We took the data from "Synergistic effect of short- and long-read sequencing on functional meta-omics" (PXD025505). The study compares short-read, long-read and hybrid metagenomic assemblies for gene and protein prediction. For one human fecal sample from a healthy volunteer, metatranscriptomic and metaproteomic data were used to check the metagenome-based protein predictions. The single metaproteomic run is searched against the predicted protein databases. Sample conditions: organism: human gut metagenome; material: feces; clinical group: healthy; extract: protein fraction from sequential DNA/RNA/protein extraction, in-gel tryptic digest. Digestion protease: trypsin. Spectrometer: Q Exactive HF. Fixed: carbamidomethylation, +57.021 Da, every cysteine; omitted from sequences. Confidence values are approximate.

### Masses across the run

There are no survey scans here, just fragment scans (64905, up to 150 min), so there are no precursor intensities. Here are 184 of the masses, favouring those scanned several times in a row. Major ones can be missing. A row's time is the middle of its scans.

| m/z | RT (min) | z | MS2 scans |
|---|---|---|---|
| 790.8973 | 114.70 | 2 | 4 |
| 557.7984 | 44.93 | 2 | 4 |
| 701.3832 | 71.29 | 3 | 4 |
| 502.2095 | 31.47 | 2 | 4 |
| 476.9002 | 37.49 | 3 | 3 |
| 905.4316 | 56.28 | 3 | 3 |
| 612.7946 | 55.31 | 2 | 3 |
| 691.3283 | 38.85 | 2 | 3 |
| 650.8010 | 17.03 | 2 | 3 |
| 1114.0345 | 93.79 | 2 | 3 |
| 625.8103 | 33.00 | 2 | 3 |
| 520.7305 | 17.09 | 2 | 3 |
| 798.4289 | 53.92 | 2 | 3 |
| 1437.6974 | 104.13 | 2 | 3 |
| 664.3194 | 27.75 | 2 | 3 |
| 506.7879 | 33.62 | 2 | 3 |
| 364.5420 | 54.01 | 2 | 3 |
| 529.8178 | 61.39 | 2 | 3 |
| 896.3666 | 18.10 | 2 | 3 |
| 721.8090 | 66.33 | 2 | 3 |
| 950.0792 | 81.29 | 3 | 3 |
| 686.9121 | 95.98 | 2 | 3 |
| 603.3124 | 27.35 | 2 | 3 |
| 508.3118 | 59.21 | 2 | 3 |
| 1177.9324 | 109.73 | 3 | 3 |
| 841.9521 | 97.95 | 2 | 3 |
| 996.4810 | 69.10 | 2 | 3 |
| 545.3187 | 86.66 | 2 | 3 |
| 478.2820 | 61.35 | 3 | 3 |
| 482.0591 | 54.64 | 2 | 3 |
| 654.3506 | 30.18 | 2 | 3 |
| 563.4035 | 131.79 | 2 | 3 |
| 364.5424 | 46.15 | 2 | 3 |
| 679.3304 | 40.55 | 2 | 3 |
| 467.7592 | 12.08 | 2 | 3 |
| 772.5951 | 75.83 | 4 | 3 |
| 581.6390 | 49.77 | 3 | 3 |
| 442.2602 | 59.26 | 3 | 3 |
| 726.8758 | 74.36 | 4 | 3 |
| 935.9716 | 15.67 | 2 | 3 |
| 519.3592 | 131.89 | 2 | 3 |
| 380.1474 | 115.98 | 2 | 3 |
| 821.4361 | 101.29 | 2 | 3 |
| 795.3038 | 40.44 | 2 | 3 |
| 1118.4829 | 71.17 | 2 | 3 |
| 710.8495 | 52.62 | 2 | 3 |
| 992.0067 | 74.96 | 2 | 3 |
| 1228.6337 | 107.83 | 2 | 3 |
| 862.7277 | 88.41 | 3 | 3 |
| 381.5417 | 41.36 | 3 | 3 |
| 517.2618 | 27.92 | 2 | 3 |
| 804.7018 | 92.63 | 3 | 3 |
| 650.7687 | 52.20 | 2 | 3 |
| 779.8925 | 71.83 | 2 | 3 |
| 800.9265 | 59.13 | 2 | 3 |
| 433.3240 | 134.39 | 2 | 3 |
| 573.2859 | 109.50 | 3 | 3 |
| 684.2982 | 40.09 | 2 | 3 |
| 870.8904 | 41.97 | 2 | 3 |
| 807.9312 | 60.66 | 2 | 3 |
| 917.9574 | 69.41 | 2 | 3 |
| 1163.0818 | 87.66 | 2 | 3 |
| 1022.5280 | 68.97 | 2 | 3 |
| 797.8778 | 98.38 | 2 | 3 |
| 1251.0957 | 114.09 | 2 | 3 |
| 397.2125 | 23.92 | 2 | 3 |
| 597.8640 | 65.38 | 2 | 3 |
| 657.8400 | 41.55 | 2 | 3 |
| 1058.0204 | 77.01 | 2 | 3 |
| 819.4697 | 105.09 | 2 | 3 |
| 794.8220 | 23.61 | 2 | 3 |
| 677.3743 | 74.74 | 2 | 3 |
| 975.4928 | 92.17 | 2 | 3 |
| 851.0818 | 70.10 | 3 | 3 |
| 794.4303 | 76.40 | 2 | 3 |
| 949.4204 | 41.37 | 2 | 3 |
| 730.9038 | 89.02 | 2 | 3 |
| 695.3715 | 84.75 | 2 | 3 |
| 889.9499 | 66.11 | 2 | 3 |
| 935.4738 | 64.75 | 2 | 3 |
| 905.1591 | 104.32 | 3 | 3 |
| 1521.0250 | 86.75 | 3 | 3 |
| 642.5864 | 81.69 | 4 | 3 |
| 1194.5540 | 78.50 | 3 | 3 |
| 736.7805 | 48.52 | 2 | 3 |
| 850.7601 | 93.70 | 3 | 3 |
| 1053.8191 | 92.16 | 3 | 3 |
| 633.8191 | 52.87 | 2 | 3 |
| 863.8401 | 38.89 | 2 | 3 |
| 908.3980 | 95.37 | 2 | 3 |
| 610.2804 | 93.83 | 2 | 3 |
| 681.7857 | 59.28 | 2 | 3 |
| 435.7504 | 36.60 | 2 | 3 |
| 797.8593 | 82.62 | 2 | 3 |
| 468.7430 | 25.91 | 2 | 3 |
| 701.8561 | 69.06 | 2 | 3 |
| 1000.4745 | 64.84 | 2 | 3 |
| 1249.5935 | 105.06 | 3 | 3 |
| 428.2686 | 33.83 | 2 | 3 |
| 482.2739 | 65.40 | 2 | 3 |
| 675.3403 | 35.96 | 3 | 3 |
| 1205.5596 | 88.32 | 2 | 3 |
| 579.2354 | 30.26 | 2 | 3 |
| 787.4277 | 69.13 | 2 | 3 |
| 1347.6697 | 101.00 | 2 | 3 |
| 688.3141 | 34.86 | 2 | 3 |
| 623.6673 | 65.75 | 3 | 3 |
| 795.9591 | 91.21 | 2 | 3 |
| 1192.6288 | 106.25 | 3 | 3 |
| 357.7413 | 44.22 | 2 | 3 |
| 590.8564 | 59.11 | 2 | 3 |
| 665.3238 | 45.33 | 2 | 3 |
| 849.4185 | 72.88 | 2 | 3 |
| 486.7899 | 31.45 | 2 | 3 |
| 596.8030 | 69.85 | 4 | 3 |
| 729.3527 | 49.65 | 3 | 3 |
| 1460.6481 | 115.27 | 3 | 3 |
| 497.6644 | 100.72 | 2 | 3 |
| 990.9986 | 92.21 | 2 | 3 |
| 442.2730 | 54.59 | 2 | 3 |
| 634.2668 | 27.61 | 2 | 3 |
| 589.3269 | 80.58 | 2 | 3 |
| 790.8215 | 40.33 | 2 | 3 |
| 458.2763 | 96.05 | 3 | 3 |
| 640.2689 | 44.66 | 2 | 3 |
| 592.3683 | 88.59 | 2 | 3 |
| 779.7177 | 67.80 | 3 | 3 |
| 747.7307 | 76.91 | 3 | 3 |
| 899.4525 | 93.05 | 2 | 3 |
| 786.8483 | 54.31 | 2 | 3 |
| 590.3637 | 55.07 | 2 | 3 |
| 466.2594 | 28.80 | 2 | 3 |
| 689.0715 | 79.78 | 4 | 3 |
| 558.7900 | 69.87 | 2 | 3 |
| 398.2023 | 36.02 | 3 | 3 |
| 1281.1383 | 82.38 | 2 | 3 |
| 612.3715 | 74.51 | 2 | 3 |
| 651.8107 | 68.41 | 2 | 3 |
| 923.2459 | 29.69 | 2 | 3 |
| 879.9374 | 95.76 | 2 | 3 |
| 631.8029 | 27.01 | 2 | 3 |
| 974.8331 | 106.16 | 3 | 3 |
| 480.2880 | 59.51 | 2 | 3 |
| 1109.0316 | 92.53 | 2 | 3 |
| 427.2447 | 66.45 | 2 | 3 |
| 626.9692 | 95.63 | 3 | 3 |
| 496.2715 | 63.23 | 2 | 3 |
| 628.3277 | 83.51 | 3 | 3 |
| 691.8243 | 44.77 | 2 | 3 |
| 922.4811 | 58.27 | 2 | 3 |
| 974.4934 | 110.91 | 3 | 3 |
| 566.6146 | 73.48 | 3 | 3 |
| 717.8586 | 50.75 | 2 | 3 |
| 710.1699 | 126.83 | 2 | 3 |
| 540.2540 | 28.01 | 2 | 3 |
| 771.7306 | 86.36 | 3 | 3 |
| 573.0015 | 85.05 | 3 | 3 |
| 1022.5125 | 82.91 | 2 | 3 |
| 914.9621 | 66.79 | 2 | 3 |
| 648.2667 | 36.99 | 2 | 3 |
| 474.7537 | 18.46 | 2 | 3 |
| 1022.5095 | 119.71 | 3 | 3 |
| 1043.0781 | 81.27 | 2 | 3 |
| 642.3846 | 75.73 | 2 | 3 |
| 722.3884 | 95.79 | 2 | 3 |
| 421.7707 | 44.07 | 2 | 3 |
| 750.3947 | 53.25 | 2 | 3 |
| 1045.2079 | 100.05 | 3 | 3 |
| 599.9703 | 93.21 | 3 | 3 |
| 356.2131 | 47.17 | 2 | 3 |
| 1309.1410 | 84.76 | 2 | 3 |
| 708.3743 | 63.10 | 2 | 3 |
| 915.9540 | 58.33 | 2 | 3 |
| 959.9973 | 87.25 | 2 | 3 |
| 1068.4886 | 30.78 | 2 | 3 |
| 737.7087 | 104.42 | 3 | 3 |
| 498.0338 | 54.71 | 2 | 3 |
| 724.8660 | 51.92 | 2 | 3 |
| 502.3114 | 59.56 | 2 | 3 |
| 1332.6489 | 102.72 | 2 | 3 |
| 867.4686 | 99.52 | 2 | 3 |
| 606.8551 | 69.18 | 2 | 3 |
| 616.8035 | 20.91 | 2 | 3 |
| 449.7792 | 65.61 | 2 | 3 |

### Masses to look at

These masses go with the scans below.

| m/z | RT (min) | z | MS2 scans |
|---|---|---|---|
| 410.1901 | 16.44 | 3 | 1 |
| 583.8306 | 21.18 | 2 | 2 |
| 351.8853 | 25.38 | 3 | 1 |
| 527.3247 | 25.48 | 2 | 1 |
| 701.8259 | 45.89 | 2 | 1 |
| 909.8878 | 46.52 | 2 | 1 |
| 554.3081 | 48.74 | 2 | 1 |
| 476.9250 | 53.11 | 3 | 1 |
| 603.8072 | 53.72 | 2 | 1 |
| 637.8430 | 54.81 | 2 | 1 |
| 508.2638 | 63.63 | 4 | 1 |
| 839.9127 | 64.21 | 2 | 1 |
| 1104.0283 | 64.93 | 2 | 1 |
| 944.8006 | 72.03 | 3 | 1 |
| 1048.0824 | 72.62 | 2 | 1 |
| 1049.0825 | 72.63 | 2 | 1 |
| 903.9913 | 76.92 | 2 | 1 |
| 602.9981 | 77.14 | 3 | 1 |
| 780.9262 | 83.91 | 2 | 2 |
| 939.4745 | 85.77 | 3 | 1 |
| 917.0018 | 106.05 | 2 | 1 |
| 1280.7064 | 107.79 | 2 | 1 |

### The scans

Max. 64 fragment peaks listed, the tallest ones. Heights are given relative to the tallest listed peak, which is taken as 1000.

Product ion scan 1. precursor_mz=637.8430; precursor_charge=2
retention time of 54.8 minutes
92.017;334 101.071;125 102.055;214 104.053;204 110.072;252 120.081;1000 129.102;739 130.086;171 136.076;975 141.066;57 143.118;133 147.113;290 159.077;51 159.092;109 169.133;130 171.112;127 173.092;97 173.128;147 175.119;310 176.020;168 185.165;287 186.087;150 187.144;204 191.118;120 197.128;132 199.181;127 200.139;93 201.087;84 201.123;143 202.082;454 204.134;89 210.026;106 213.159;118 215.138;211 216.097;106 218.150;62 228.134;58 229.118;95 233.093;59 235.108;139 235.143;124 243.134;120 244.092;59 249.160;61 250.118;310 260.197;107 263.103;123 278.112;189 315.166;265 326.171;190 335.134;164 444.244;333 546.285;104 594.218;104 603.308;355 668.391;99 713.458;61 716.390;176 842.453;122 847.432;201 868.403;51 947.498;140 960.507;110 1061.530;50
Assignments:
104.05  imm M
129.10  y1-H2O
130.09  y1-NH3
147.11  y1
202.08  b2
204.13  y2
315.17  b3
546.29  y6
603.31  y7
716.39  y8
847.43  y9
960.51  y10
Peptide matches:
* SNILMLGPTGSGK [50%]
* SNIIMLGPTGSGK [50%]

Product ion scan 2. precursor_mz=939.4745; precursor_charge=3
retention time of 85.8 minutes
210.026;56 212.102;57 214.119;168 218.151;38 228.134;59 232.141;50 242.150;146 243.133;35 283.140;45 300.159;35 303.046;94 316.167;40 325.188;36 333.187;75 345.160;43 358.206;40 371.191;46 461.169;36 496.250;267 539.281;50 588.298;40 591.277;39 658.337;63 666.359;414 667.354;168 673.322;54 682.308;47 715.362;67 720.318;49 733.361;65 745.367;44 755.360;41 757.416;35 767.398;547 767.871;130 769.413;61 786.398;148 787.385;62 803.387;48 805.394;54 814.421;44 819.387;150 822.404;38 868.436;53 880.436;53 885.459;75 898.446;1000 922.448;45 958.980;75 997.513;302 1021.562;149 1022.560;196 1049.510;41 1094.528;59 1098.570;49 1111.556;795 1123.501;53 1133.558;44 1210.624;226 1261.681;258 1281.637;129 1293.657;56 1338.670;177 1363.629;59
Assignments:
214.12  int(VN)
228.13  int(GAV)
232.14  y2
242.15  b3
243.13  int(LE)
333.19  y3
345.16  int(NVM)
371.19  b4
496.25  y4
591.28  b6
666.36  y6
673.32  b13-H2O^2
720.32  b7
767.40  y7
819.39  b8
880.44  y8-H2O
898.45  y8
958.98  b19^2
997.51  y9
1094.53  y10-NH3
1111.56  y10
1133.56  b11
1210.62  y11
1338.67  y13
1363.63  b13
Peptide matches:
* AGLEGYEVGKETELGAVNVMTGIYTGR selected as M+2 [99%]

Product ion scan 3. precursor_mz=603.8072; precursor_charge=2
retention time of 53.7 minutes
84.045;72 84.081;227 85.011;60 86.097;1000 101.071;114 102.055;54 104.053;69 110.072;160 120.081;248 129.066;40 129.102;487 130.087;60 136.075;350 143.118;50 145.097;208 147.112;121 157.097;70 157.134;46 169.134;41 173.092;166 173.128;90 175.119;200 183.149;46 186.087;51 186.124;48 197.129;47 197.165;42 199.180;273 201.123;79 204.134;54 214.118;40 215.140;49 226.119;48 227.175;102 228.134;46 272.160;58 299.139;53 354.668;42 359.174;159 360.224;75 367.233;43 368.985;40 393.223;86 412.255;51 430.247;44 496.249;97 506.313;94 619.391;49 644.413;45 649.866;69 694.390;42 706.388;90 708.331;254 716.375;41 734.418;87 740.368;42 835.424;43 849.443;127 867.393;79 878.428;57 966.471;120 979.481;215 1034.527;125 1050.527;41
Assignments:
84.05  imm Q-NH3
86.10  imm L/I
101.07  imm Q
120.08  imm F
145.10  a2
173.09  b2
175.12  y1
393.22  y3
506.31  y4
619.39  y5
734.42  y6
849.44  y7
1034.53  y9
Peptide matches:
* TAGQDDIIAFR [50%]
* TAGQDDILAFR [50%]

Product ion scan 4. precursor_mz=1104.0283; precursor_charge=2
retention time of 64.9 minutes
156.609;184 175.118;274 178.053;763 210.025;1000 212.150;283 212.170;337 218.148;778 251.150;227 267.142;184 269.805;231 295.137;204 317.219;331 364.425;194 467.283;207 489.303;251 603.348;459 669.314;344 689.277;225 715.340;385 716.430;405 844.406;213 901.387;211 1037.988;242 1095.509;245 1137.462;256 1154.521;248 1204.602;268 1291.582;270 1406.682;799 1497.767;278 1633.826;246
Assignments:
218.15  y2
317.22  y3
489.30  y5
603.35  y6
716.43  y7
1037.99  y20^2
1406.68  y13
1633.83  y15
Peptide matches:
* MPGSAENLSDCNTILNTAVAK selected as M+1 [90%]

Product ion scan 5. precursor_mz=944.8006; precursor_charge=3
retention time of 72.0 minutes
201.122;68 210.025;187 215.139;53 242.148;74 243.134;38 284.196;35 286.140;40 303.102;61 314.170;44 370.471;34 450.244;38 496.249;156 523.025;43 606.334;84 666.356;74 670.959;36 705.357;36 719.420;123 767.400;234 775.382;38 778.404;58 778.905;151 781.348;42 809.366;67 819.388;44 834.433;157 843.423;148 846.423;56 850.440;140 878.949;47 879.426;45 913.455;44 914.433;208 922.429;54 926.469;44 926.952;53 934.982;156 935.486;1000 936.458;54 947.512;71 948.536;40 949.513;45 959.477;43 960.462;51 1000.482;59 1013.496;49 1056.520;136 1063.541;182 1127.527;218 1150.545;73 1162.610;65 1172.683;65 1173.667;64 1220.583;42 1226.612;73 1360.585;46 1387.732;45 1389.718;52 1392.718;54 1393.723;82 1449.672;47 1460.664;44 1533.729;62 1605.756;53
Assignments:
242.15  b3
496.25  y4
666.36  y6
767.40  y7
819.39  b8
843.42  b17-H2O^2
850.44  y8-CH4SO
914.43  y8
1013.50  y9
1063.54  y10-CH4SO
1162.61  y11-CH4SO
1226.61  y11
1533.73  b15
Peptide matches:
* AGLEGYEVGKETELGAVNVM[Oxidation]TGIYTGR selected as M+2 [85%]
* AGLEGYEVGKETELGAVN[Deamidated]VM[Oxidation]TGIYTGR selected as M+1 [5%]

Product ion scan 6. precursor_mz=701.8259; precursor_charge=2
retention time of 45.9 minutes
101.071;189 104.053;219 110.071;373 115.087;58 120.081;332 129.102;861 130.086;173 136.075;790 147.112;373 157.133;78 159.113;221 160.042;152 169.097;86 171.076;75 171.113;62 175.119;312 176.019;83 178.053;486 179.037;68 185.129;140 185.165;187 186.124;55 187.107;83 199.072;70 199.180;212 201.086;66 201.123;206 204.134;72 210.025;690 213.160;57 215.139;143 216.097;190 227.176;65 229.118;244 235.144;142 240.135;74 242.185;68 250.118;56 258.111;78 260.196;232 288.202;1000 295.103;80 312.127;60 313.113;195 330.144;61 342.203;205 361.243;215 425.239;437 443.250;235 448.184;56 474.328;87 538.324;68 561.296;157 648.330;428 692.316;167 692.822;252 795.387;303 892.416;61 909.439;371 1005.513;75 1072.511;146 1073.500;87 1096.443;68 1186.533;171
Assignments:
101.07  a1
120.08  imm F
136.08  imm Y
175.12  y1
199.07  b2-NH3
201.12  int(DL-CO)
216.10  b2
229.12  int(DL)
288.20  y2
312.13  b3-H2O
313.11  b3-NH3
330.14  b3
561.30  y5
648.33  y6
692.32  precursor-H2O^2
692.82  precursor-H2O^2+i
795.39  y7
892.42  y8-NH3
909.44  y8
1072.51  y9
1096.44  b10-H2O
1186.53  y10
Peptide matches:
* QSNYNFSTGDLR selected as M+1 [99%]

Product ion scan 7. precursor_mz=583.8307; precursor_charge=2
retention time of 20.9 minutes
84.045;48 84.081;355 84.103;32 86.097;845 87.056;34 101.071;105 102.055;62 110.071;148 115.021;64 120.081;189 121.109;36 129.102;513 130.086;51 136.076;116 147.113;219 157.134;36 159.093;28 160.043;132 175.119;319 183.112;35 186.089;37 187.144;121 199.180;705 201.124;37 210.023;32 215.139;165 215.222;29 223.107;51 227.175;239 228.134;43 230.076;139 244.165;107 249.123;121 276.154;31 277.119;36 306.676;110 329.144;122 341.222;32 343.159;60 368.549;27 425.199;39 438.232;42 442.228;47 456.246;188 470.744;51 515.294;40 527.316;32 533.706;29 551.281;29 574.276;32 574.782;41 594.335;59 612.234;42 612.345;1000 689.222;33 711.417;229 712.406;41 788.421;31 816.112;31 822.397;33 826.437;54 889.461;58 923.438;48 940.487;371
Assignments:
84.08  imm K-NH3
86.10  imm L/I
87.06  imm N
175.12  y1
199.18  a2
227.18  b2
228.13  int(IN)
230.08  int(ND)
306.68  y5^2
329.14  int(NDV)
341.22  b3
343.16  int(IND)
438.23  b4-H2O
442.23  int(INDV)
456.25  b4
470.74  y8^2
515.29  y4
594.34  y5-H2O
612.35  y5
711.42  y6
826.44  y7
940.49  y8
Peptide matches:
* LINDVPPKDR [99%]

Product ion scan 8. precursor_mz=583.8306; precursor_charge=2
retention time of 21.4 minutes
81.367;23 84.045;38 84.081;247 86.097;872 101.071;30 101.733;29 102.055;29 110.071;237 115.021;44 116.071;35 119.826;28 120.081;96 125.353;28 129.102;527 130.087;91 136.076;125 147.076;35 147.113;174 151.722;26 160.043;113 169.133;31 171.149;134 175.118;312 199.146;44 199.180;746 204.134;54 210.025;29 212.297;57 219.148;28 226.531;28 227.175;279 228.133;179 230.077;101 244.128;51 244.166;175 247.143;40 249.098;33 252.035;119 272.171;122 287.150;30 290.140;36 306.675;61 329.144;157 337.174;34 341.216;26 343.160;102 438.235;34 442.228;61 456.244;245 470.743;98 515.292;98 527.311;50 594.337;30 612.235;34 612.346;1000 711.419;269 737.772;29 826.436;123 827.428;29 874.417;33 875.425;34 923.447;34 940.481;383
Same precursor as scan 7. Shared peaks include scan 7's y1, y4, y5, y5^2, y6, y7, y8 and y8^2.
Assignments:
84.08  imm K-NH3
86.10  imm L/I
175.12  y1
199.18  a2
227.18  b2
228.13  int(IN)
230.08  int(ND)
244.13  int(KD)
290.14  y2
306.68  y5^2
329.14  int(NDV)
341.22  b3
343.16  int(IND)
438.24  b4-H2O
442.23  int(INDV)
456.24  b4
470.74  y8^2
515.29  y4
594.34  y5-H2O
612.35  y5
711.42  y6
826.44  y7
923.45  y8-NH3
940.48  y8
Peptide matches:
* LINDVPPKDR [99%]

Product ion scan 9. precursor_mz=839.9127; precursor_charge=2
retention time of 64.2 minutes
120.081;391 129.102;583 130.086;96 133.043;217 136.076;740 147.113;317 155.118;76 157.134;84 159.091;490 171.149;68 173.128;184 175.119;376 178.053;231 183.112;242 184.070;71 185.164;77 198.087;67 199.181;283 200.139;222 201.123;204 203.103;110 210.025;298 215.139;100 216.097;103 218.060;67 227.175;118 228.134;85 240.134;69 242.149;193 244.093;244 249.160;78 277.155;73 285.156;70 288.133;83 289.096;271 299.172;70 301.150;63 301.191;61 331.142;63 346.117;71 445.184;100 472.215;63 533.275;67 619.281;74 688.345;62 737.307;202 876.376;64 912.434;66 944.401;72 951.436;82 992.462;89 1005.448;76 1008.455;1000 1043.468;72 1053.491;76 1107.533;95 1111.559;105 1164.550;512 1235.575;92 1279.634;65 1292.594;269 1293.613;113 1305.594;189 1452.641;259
Assignments:
133.04  imm C(cam)
175.12  y1
199.18  a2
227.18  b2
228.13  int(AGV)
285.16  int(GAGV)
289.10  int(CGA)
331.14  int(LCG)
346.12  int(CGAG)
737.31  y6
951.44  y8
1008.46  y9
1107.53  y10
1164.55  y11
1235.58  y12
1292.59  y13
1452.64  y14
Peptide matches:
* LLCGAGVGITGNMMER [90%]

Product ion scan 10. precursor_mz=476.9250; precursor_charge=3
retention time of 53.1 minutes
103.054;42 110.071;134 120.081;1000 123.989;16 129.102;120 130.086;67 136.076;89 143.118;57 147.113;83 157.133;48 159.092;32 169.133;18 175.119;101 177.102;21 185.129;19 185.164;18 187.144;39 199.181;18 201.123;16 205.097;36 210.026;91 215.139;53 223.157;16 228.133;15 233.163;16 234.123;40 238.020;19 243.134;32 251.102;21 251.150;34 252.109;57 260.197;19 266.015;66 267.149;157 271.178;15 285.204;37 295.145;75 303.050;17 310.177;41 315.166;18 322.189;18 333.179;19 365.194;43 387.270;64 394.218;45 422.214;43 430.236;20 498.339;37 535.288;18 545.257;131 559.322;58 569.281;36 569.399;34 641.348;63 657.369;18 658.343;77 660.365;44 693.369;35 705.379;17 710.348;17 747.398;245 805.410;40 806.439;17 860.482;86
Assignments:
110.07  imm H
120.08  imm F
175.12  y1
177.10  a2
201.12  int(IS)
205.10  b2
228.13  int(IN)
251.15  int(HI)
252.11  int(NH)
271.18  y2-NH3
365.19  y7-H2O^2
387.27  y3
422.21  int(GINH)
559.32  y5
569.28  b5
641.35  y12^2
660.37  y6
747.40  y7
860.48  y8
Peptide matches:
* FGINHISTGDVLR [99%]

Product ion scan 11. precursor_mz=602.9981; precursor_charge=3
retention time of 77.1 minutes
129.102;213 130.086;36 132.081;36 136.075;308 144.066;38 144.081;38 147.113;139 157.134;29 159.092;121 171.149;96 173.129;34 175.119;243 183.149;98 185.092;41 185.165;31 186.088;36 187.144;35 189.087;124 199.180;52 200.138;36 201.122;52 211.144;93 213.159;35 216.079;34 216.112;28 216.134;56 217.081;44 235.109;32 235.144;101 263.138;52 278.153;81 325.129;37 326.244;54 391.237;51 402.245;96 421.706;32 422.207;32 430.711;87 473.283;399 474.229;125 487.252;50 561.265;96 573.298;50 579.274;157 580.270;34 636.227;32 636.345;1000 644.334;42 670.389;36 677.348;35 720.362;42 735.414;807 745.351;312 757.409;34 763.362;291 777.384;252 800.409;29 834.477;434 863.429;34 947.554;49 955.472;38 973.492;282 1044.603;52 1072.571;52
Assignments:
136.08  imm Y
175.12  y1
183.15  int(PL-CO)
185.09  int(PS)
185.17  int(LV-CO)
186.09  int(AN)
189.09  a2
211.14  int(PL)
213.16  int(LV)
216.13  int(SK)
217.08  b2
235.11  int(YA)
235.14  int(VY-CO)
263.14  int(VY)
402.25  y3
421.71  b8-H2O^2
422.21  b8-H2O^2+i
430.71  b8^2
473.28  y4
487.25  b9^2
561.27  b5-H2O
579.27  b5
636.35  y5
735.41  y6
745.35  b7-H2O
763.36  b7
834.48  y7
947.55  y8
955.47  b9-H2O
973.49  b9
1044.60  y9
1072.57  b10
Peptide matches:
* DTSKFPSPLVVYANIR [99%]

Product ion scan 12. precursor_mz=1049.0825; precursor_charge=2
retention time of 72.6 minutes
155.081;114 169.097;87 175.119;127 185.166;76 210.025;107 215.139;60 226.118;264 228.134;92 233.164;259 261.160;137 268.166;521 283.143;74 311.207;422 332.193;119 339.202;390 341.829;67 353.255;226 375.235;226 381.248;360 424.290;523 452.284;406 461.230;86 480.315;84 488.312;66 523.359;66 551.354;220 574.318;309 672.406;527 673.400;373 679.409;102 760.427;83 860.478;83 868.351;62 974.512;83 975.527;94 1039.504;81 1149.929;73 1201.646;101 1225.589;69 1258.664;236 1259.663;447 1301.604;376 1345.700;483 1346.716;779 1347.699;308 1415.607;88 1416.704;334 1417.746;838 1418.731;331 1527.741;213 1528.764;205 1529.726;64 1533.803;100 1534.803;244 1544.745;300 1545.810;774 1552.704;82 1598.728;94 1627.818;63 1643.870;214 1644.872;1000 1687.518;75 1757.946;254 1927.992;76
Assignments:
169.10  b2
175.12  y1
226.12  b3
228.13  int(GGI)
268.17  int(PGL)
311.21  a4
339.20  b4
375.24  y3
381.25  int(PGLI)
424.29  a5
452.28  b5
480.32  int(PGLIV)
488.31  y4
523.36  a6
551.35  b6
672.41  y6
679.41  b7
860.48  y8
974.51  y9
1201.65  y12
1258.66  y13
1259.66  y13+i
1345.70  y14
1643.87  y17
1644.87  y17+i
Peptide matches:
* APGLIVQASGGGINSTPSISIR selected as M+2 [98%]

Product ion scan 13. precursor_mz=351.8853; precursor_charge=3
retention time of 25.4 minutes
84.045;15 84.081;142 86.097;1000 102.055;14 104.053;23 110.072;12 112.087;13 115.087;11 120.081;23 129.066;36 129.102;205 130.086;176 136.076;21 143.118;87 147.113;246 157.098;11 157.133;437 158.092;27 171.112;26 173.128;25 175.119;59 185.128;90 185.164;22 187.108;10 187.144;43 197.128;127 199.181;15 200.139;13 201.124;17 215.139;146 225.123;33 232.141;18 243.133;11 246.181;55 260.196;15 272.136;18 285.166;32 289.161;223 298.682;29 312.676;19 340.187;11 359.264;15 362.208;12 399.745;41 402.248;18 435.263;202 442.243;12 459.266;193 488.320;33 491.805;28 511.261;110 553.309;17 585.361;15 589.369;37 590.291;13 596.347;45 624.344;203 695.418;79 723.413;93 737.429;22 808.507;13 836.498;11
Assignments:
84.05  imm E-H2O
84.08  imm K-NH3
86.10  imm L/I
102.06  imm E
112.09  imm R-NH3
129.07  int(AG)
129.10  y1-H2O
130.09  y1-NH3
147.11  y1
157.13  a2
185.13  b2
215.14  int(EL-CO)
225.12  int(EL-H2O)
243.13  int(EL)
246.18  y2
285.17  int(AGR)
340.19  int(PEL)
359.26  y3
399.75  y7^2
435.26  y8^2
491.81  y9^2
585.36  y5
Peptide matches:
* ALAGRPELVK [99%]

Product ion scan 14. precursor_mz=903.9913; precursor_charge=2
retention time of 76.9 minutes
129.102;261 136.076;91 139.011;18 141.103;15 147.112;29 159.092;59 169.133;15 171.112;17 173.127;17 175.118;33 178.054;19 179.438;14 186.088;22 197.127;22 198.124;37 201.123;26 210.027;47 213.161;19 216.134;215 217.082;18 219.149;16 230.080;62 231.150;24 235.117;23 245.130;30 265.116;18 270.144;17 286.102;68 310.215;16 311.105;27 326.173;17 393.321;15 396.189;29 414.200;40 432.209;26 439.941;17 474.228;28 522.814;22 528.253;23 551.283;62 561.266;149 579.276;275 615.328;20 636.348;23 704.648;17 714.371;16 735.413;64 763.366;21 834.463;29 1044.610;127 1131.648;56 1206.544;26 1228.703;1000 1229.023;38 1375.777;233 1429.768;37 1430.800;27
Same neutral mass as scan 11, in a different charge state and at about the same time. Shared peaks include that scan's b2, b5, b7, y1, y5, y6 and y9.
Assignments:
136.08  imm Y
175.12  y1
186.09  int(AN)
198.12  int(SK-H2O)
213.16  int(LV)
216.13  int(SK)
217.08  b2
245.13  int(FP)
286.10  b3-H2O
414.20  b4-H2O
432.21  b4
522.81  y9^2
551.28  a5
561.27  b5-H2O
579.28  b5
636.35  y5
735.41  y6
763.37  b7
1044.61  y9
1131.65  y10
1228.70  y11
1375.78  y12
Peptide matches:
* DTSKFPSPLVVYANIR [99%]

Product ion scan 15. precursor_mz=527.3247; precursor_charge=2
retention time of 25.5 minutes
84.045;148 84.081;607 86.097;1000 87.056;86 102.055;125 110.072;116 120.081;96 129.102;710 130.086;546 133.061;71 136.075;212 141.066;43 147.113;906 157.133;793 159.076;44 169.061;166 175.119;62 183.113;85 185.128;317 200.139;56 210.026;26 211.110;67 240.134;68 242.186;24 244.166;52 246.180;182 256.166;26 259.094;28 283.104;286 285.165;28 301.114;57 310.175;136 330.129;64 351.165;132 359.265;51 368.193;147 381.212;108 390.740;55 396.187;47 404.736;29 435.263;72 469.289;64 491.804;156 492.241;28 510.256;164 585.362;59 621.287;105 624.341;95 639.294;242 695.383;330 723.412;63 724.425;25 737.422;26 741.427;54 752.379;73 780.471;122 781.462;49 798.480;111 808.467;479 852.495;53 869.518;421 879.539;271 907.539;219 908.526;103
Same neutral mass as scan 13, at another charge and at about the same time. Shared peaks include scan 13's b2, y1, y2, y3, y5, y8^2 and y9^2.
Assignments:
84.05  imm E-H2O
84.08  imm K-NH3
86.10  imm L/I
102.06  imm E
129.10  y1-H2O
130.09  y1-NH3
147.11  y1
157.13  a2
185.13  b2
246.18  y2
256.17  b3
285.17  int(AGR)
359.27  y3
390.74  y7-H2O^2
404.74  b8^2
435.26  y8^2
469.29  b5
491.80  y9^2
585.36  y5
695.38  b7
780.47  y7-H2O
781.46  y7-NH3
798.48  y7
808.47  b8
852.50  y8-NH3
869.52  y8
879.54  a9
907.54  b9
Peptide matches:
* ALAGRPELVK [99%]

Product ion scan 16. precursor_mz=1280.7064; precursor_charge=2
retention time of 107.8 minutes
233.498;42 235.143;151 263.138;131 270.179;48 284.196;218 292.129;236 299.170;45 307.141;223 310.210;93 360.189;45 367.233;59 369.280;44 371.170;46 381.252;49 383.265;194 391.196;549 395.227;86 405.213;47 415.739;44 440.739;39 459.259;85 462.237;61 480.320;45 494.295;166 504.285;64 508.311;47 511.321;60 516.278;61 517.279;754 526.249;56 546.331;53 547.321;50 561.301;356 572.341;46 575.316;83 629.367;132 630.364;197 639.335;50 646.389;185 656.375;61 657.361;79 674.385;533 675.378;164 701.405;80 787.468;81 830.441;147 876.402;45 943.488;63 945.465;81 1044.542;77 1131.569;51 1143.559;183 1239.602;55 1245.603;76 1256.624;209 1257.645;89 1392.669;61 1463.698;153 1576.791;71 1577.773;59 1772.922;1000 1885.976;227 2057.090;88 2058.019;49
Assignments:
235.14  a2
263.14  b2
284.20  int(IGI)
292.13  int(YQ)
299.17  int(QIG)
307.14  y2
310.21  int(IPV)
391.20  b3
405.21  int(YQI)
504.29  b4
517.28  y4
561.30  b5
630.36  y5
646.39  a6
656.38  b6-H2O
657.36  b6-NH3
674.39  b6
701.41  y6
787.47  b7
830.44  y7
945.47  y8
1044.54  y9
1131.57  y10
1245.60  y11
1392.67  y12
1463.70  y13
1576.79  y14
1772.92  y16
1885.98  y17
Peptide matches:
* VYQIGIIPVIAFNSVDEALPLCK selected as M+1 [99%]

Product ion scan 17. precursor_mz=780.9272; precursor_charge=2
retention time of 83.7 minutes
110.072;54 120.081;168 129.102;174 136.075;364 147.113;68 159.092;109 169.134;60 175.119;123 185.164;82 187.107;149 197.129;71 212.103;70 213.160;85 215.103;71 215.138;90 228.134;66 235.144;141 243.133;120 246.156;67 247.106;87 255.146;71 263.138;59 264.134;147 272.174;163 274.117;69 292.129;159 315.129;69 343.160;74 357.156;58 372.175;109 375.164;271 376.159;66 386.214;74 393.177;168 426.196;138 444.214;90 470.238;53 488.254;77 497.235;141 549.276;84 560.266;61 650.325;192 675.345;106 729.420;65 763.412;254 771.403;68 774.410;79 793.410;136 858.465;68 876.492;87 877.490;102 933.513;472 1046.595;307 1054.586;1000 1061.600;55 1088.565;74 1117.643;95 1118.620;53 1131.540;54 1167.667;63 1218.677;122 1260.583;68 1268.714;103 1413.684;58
Assignments:
136.08  imm Y
175.12  y1
187.11  a2
215.10  b2
255.15  y2-NH3
272.17  y2
343.16  b3
375.16  int(YNP)
386.21  y3
426.20  b4-H2O
444.21  b4
497.24  b5-H2O
549.28  y4
650.33  y5
763.41  y6
876.49  y7
933.51  y8
1046.60  y9
1117.64  y10
1218.68  y11
Peptide matches:
* DVQTALGILTYNPR [90%]

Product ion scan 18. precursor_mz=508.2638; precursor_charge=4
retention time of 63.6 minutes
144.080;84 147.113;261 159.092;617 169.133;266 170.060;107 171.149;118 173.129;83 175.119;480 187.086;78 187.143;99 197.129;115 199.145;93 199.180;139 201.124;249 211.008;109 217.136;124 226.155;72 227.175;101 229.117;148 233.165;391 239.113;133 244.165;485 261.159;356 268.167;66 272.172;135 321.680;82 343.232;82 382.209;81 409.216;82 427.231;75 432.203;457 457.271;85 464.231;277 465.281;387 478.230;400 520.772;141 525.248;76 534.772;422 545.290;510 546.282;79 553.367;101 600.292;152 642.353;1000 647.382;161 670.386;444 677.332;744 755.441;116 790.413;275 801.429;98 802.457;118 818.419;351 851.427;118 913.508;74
Assignments:
175.12  y1
272.17  y2
432.20  y3
478.23  b9^2
534.77  b10^2
545.29  y4
600.29  b11^2
677.33  b13-H2O^2
790.41  b15-H2O^2
Peptide matches:
* MTRPAFGGHLMATIICPR selected as M+1 [90%]

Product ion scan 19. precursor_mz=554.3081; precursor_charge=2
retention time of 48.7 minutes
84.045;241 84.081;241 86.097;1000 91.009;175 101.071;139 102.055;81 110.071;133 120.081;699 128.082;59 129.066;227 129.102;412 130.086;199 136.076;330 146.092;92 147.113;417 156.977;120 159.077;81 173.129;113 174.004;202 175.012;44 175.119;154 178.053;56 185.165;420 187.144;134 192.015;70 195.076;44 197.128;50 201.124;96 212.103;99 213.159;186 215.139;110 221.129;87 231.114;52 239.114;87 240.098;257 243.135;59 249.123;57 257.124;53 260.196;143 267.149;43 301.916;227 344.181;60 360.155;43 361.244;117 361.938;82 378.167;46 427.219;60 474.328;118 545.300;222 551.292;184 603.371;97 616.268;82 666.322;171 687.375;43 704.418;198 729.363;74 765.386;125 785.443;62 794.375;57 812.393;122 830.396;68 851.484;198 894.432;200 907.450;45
Assignments:
84.05  imm E-H2O
84.08  imm K-NH3
86.10  imm L/I
101.07  a1
102.06  imm E
120.08  imm F
129.10  y1-H2O
130.09  y1-NH3
147.11  y1
187.14  int(LT-CO)
197.13  int(LT-H2O)
215.14  int(LT)
221.13  int(FT-CO)
231.11  int(FT-H2O)
239.11  b2-H2O
240.10  b2-NH3
243.14  int(EL)
249.12  int(FT)
257.12  b2
260.20  y2
344.18  int(TEL)
360.16  int(FTE-H2O)
361.24  y3
378.17  int(FTE)
474.33  y4
545.30  precursor-H2O^2
603.37  y5
616.27  b5-H2O
704.42  y6
729.36  b6-H2O
830.40  b7-H2O
851.48  y7
Peptide matches:
* QQFTELTIK [99%]

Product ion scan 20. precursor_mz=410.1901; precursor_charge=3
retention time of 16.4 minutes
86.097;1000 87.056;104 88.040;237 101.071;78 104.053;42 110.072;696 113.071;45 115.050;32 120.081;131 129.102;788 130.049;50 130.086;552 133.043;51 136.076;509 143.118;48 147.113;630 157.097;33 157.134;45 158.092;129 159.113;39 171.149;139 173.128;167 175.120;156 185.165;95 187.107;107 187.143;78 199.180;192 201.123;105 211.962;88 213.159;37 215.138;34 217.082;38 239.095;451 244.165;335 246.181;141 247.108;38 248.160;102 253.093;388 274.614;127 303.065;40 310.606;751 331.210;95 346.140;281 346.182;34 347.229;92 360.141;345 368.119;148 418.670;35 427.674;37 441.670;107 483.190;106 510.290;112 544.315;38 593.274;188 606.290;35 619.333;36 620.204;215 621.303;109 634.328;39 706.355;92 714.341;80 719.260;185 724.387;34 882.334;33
Assignments:
88.04  imm D
110.07  imm H
129.10  y1-H2O
130.09  y1-NH3
136.08  imm Y
147.11  y1
173.13  int(TV-CO)
201.12  int(TV)
246.18  y2
253.09  b2
310.61  b5^2
347.23  y3
360.14  b6^2
368.12  b3
441.67  b7^2
483.19  b8-H2O^2
510.29  y4
620.20  b5
724.39  y6
882.33  b7
Peptide matches:
* HDDHDVYTVK [99%]

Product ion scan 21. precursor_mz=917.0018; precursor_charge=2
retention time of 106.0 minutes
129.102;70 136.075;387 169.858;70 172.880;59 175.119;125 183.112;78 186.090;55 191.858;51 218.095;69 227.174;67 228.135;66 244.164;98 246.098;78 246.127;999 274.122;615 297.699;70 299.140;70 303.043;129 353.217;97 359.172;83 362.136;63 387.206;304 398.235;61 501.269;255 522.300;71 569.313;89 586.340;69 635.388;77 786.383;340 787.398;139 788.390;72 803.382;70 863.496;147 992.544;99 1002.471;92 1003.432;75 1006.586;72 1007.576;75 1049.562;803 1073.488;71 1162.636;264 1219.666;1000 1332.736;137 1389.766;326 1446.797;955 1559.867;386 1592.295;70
Assignments:
136.08  imm Y
175.12  y1
227.17  int(LL)
228.14  int(LGG)
246.13  a2
274.12  b2
387.21  b3
522.30  y4
635.39  y5
863.50  y7
992.54  y8
1049.56  y9
1162.64  y10
1219.67  y11
1332.74  y12
1389.77  y13
1446.80  y14
1559.87  y15
Peptide matches:
* CLLGGLGLGEEVIAYLR [99%]

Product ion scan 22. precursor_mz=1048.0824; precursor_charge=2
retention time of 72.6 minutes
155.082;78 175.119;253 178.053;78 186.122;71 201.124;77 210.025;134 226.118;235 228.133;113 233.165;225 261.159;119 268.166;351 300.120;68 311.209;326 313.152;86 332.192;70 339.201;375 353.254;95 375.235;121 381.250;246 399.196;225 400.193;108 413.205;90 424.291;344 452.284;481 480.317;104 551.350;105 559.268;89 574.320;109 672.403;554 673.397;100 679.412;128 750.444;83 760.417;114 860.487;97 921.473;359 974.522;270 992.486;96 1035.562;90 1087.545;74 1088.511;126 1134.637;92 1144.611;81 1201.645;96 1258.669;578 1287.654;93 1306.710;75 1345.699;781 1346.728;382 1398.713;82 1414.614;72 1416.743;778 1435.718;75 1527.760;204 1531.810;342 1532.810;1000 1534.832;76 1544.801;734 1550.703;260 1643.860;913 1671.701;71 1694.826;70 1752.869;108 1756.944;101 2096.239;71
Assignments:
155.08  int(PG)
175.12  y1
201.12  int(SI)
226.12  b3
228.13  int(VQ)
268.17  int(PGL)
311.21  a4
339.20  b4
375.24  y3
381.25  int(PGLI)
424.29  a5
452.28  b5
480.32  int(PGLIV)
551.35  b6
672.40  y6
679.41  b7
750.44  b8
860.49  y8
974.52  y9
1144.61  y11
1201.65  y12
1258.67  y13
1345.70  y14
1398.71  y15-H2O
1416.74  y15
1527.76  y16-NH3
1544.80  y16
1643.86  y17
1756.94  y18
Peptide matches:
* APGLIVQASGGGINSTPSISIR [99%]

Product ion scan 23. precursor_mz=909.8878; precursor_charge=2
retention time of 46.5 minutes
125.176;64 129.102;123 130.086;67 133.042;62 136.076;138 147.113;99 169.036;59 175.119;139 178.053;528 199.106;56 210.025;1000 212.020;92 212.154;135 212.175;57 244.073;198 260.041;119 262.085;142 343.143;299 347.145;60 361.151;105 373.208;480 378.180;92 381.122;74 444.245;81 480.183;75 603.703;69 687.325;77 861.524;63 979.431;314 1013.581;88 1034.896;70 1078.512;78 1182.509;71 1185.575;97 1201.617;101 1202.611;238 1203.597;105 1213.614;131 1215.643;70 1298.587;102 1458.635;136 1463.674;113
Assignments:
129.10  y1-H2O
130.09  y1-NH3
133.04  a1
136.08  imm Y
147.11  y1
244.07  b2-H2O
262.09  b2
343.14  b3-H2O
361.15  b3
373.21  y3
381.12  int(CGY)
444.25  y4
687.33  y7
979.43  y9
1078.51  y10
1298.59  y12
1458.64  y13
Peptide matches:
* CTVCGYVYEGDAAPEK [99%]

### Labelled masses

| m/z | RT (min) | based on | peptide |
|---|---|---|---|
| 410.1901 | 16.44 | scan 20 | HDDHDVYTVK |
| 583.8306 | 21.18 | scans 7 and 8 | LINDVPPKDR |
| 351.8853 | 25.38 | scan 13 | ALAGRPELVK |
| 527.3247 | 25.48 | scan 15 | ALAGRPELVK |
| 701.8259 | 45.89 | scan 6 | QSNYNFSTGDLR selected as M+1 |
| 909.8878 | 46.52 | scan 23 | CTVCGYVYEGDAAPEK |
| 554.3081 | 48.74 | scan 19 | QQFTELTIK |
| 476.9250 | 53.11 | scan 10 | FGINHISTGDVLR |
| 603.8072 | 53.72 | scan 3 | TAGQDDIIAFR (I or L uncertain) |
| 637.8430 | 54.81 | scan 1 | SNILMLGPTGSGK (I or L uncertain) |
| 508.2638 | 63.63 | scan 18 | MTRPAFGGHLMATIICPR selected as M+1 |
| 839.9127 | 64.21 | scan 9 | LLCGAGVGITGNMMER |
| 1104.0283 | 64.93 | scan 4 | MPGSAENLSDCNTILNTAVAK selected as M+1 |
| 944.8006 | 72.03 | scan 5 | AGLEGYEVGKETELGAVNVM[Oxidation]TGIYTGR selected as M+2 |
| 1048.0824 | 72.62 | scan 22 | APGLIVQASGGGINSTPSISIR |
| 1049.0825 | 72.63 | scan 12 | APGLIVQASGGGINSTPSISIR selected as M+2 |
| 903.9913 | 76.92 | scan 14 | DTSKFPSPLVVYANIR |
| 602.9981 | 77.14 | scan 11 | DTSKFPSPLVVYANIR |
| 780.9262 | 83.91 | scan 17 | DVQTALGILTYNPR |
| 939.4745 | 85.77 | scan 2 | AGLEGYEVGKETELGAVNVMTGIYTGR selected as M+2 |
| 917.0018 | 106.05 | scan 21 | CLLGGLGLGEEVIAYLR |
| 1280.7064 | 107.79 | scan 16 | VYQIGIIPVIAFNSVDEALPLCK selected as M+1 |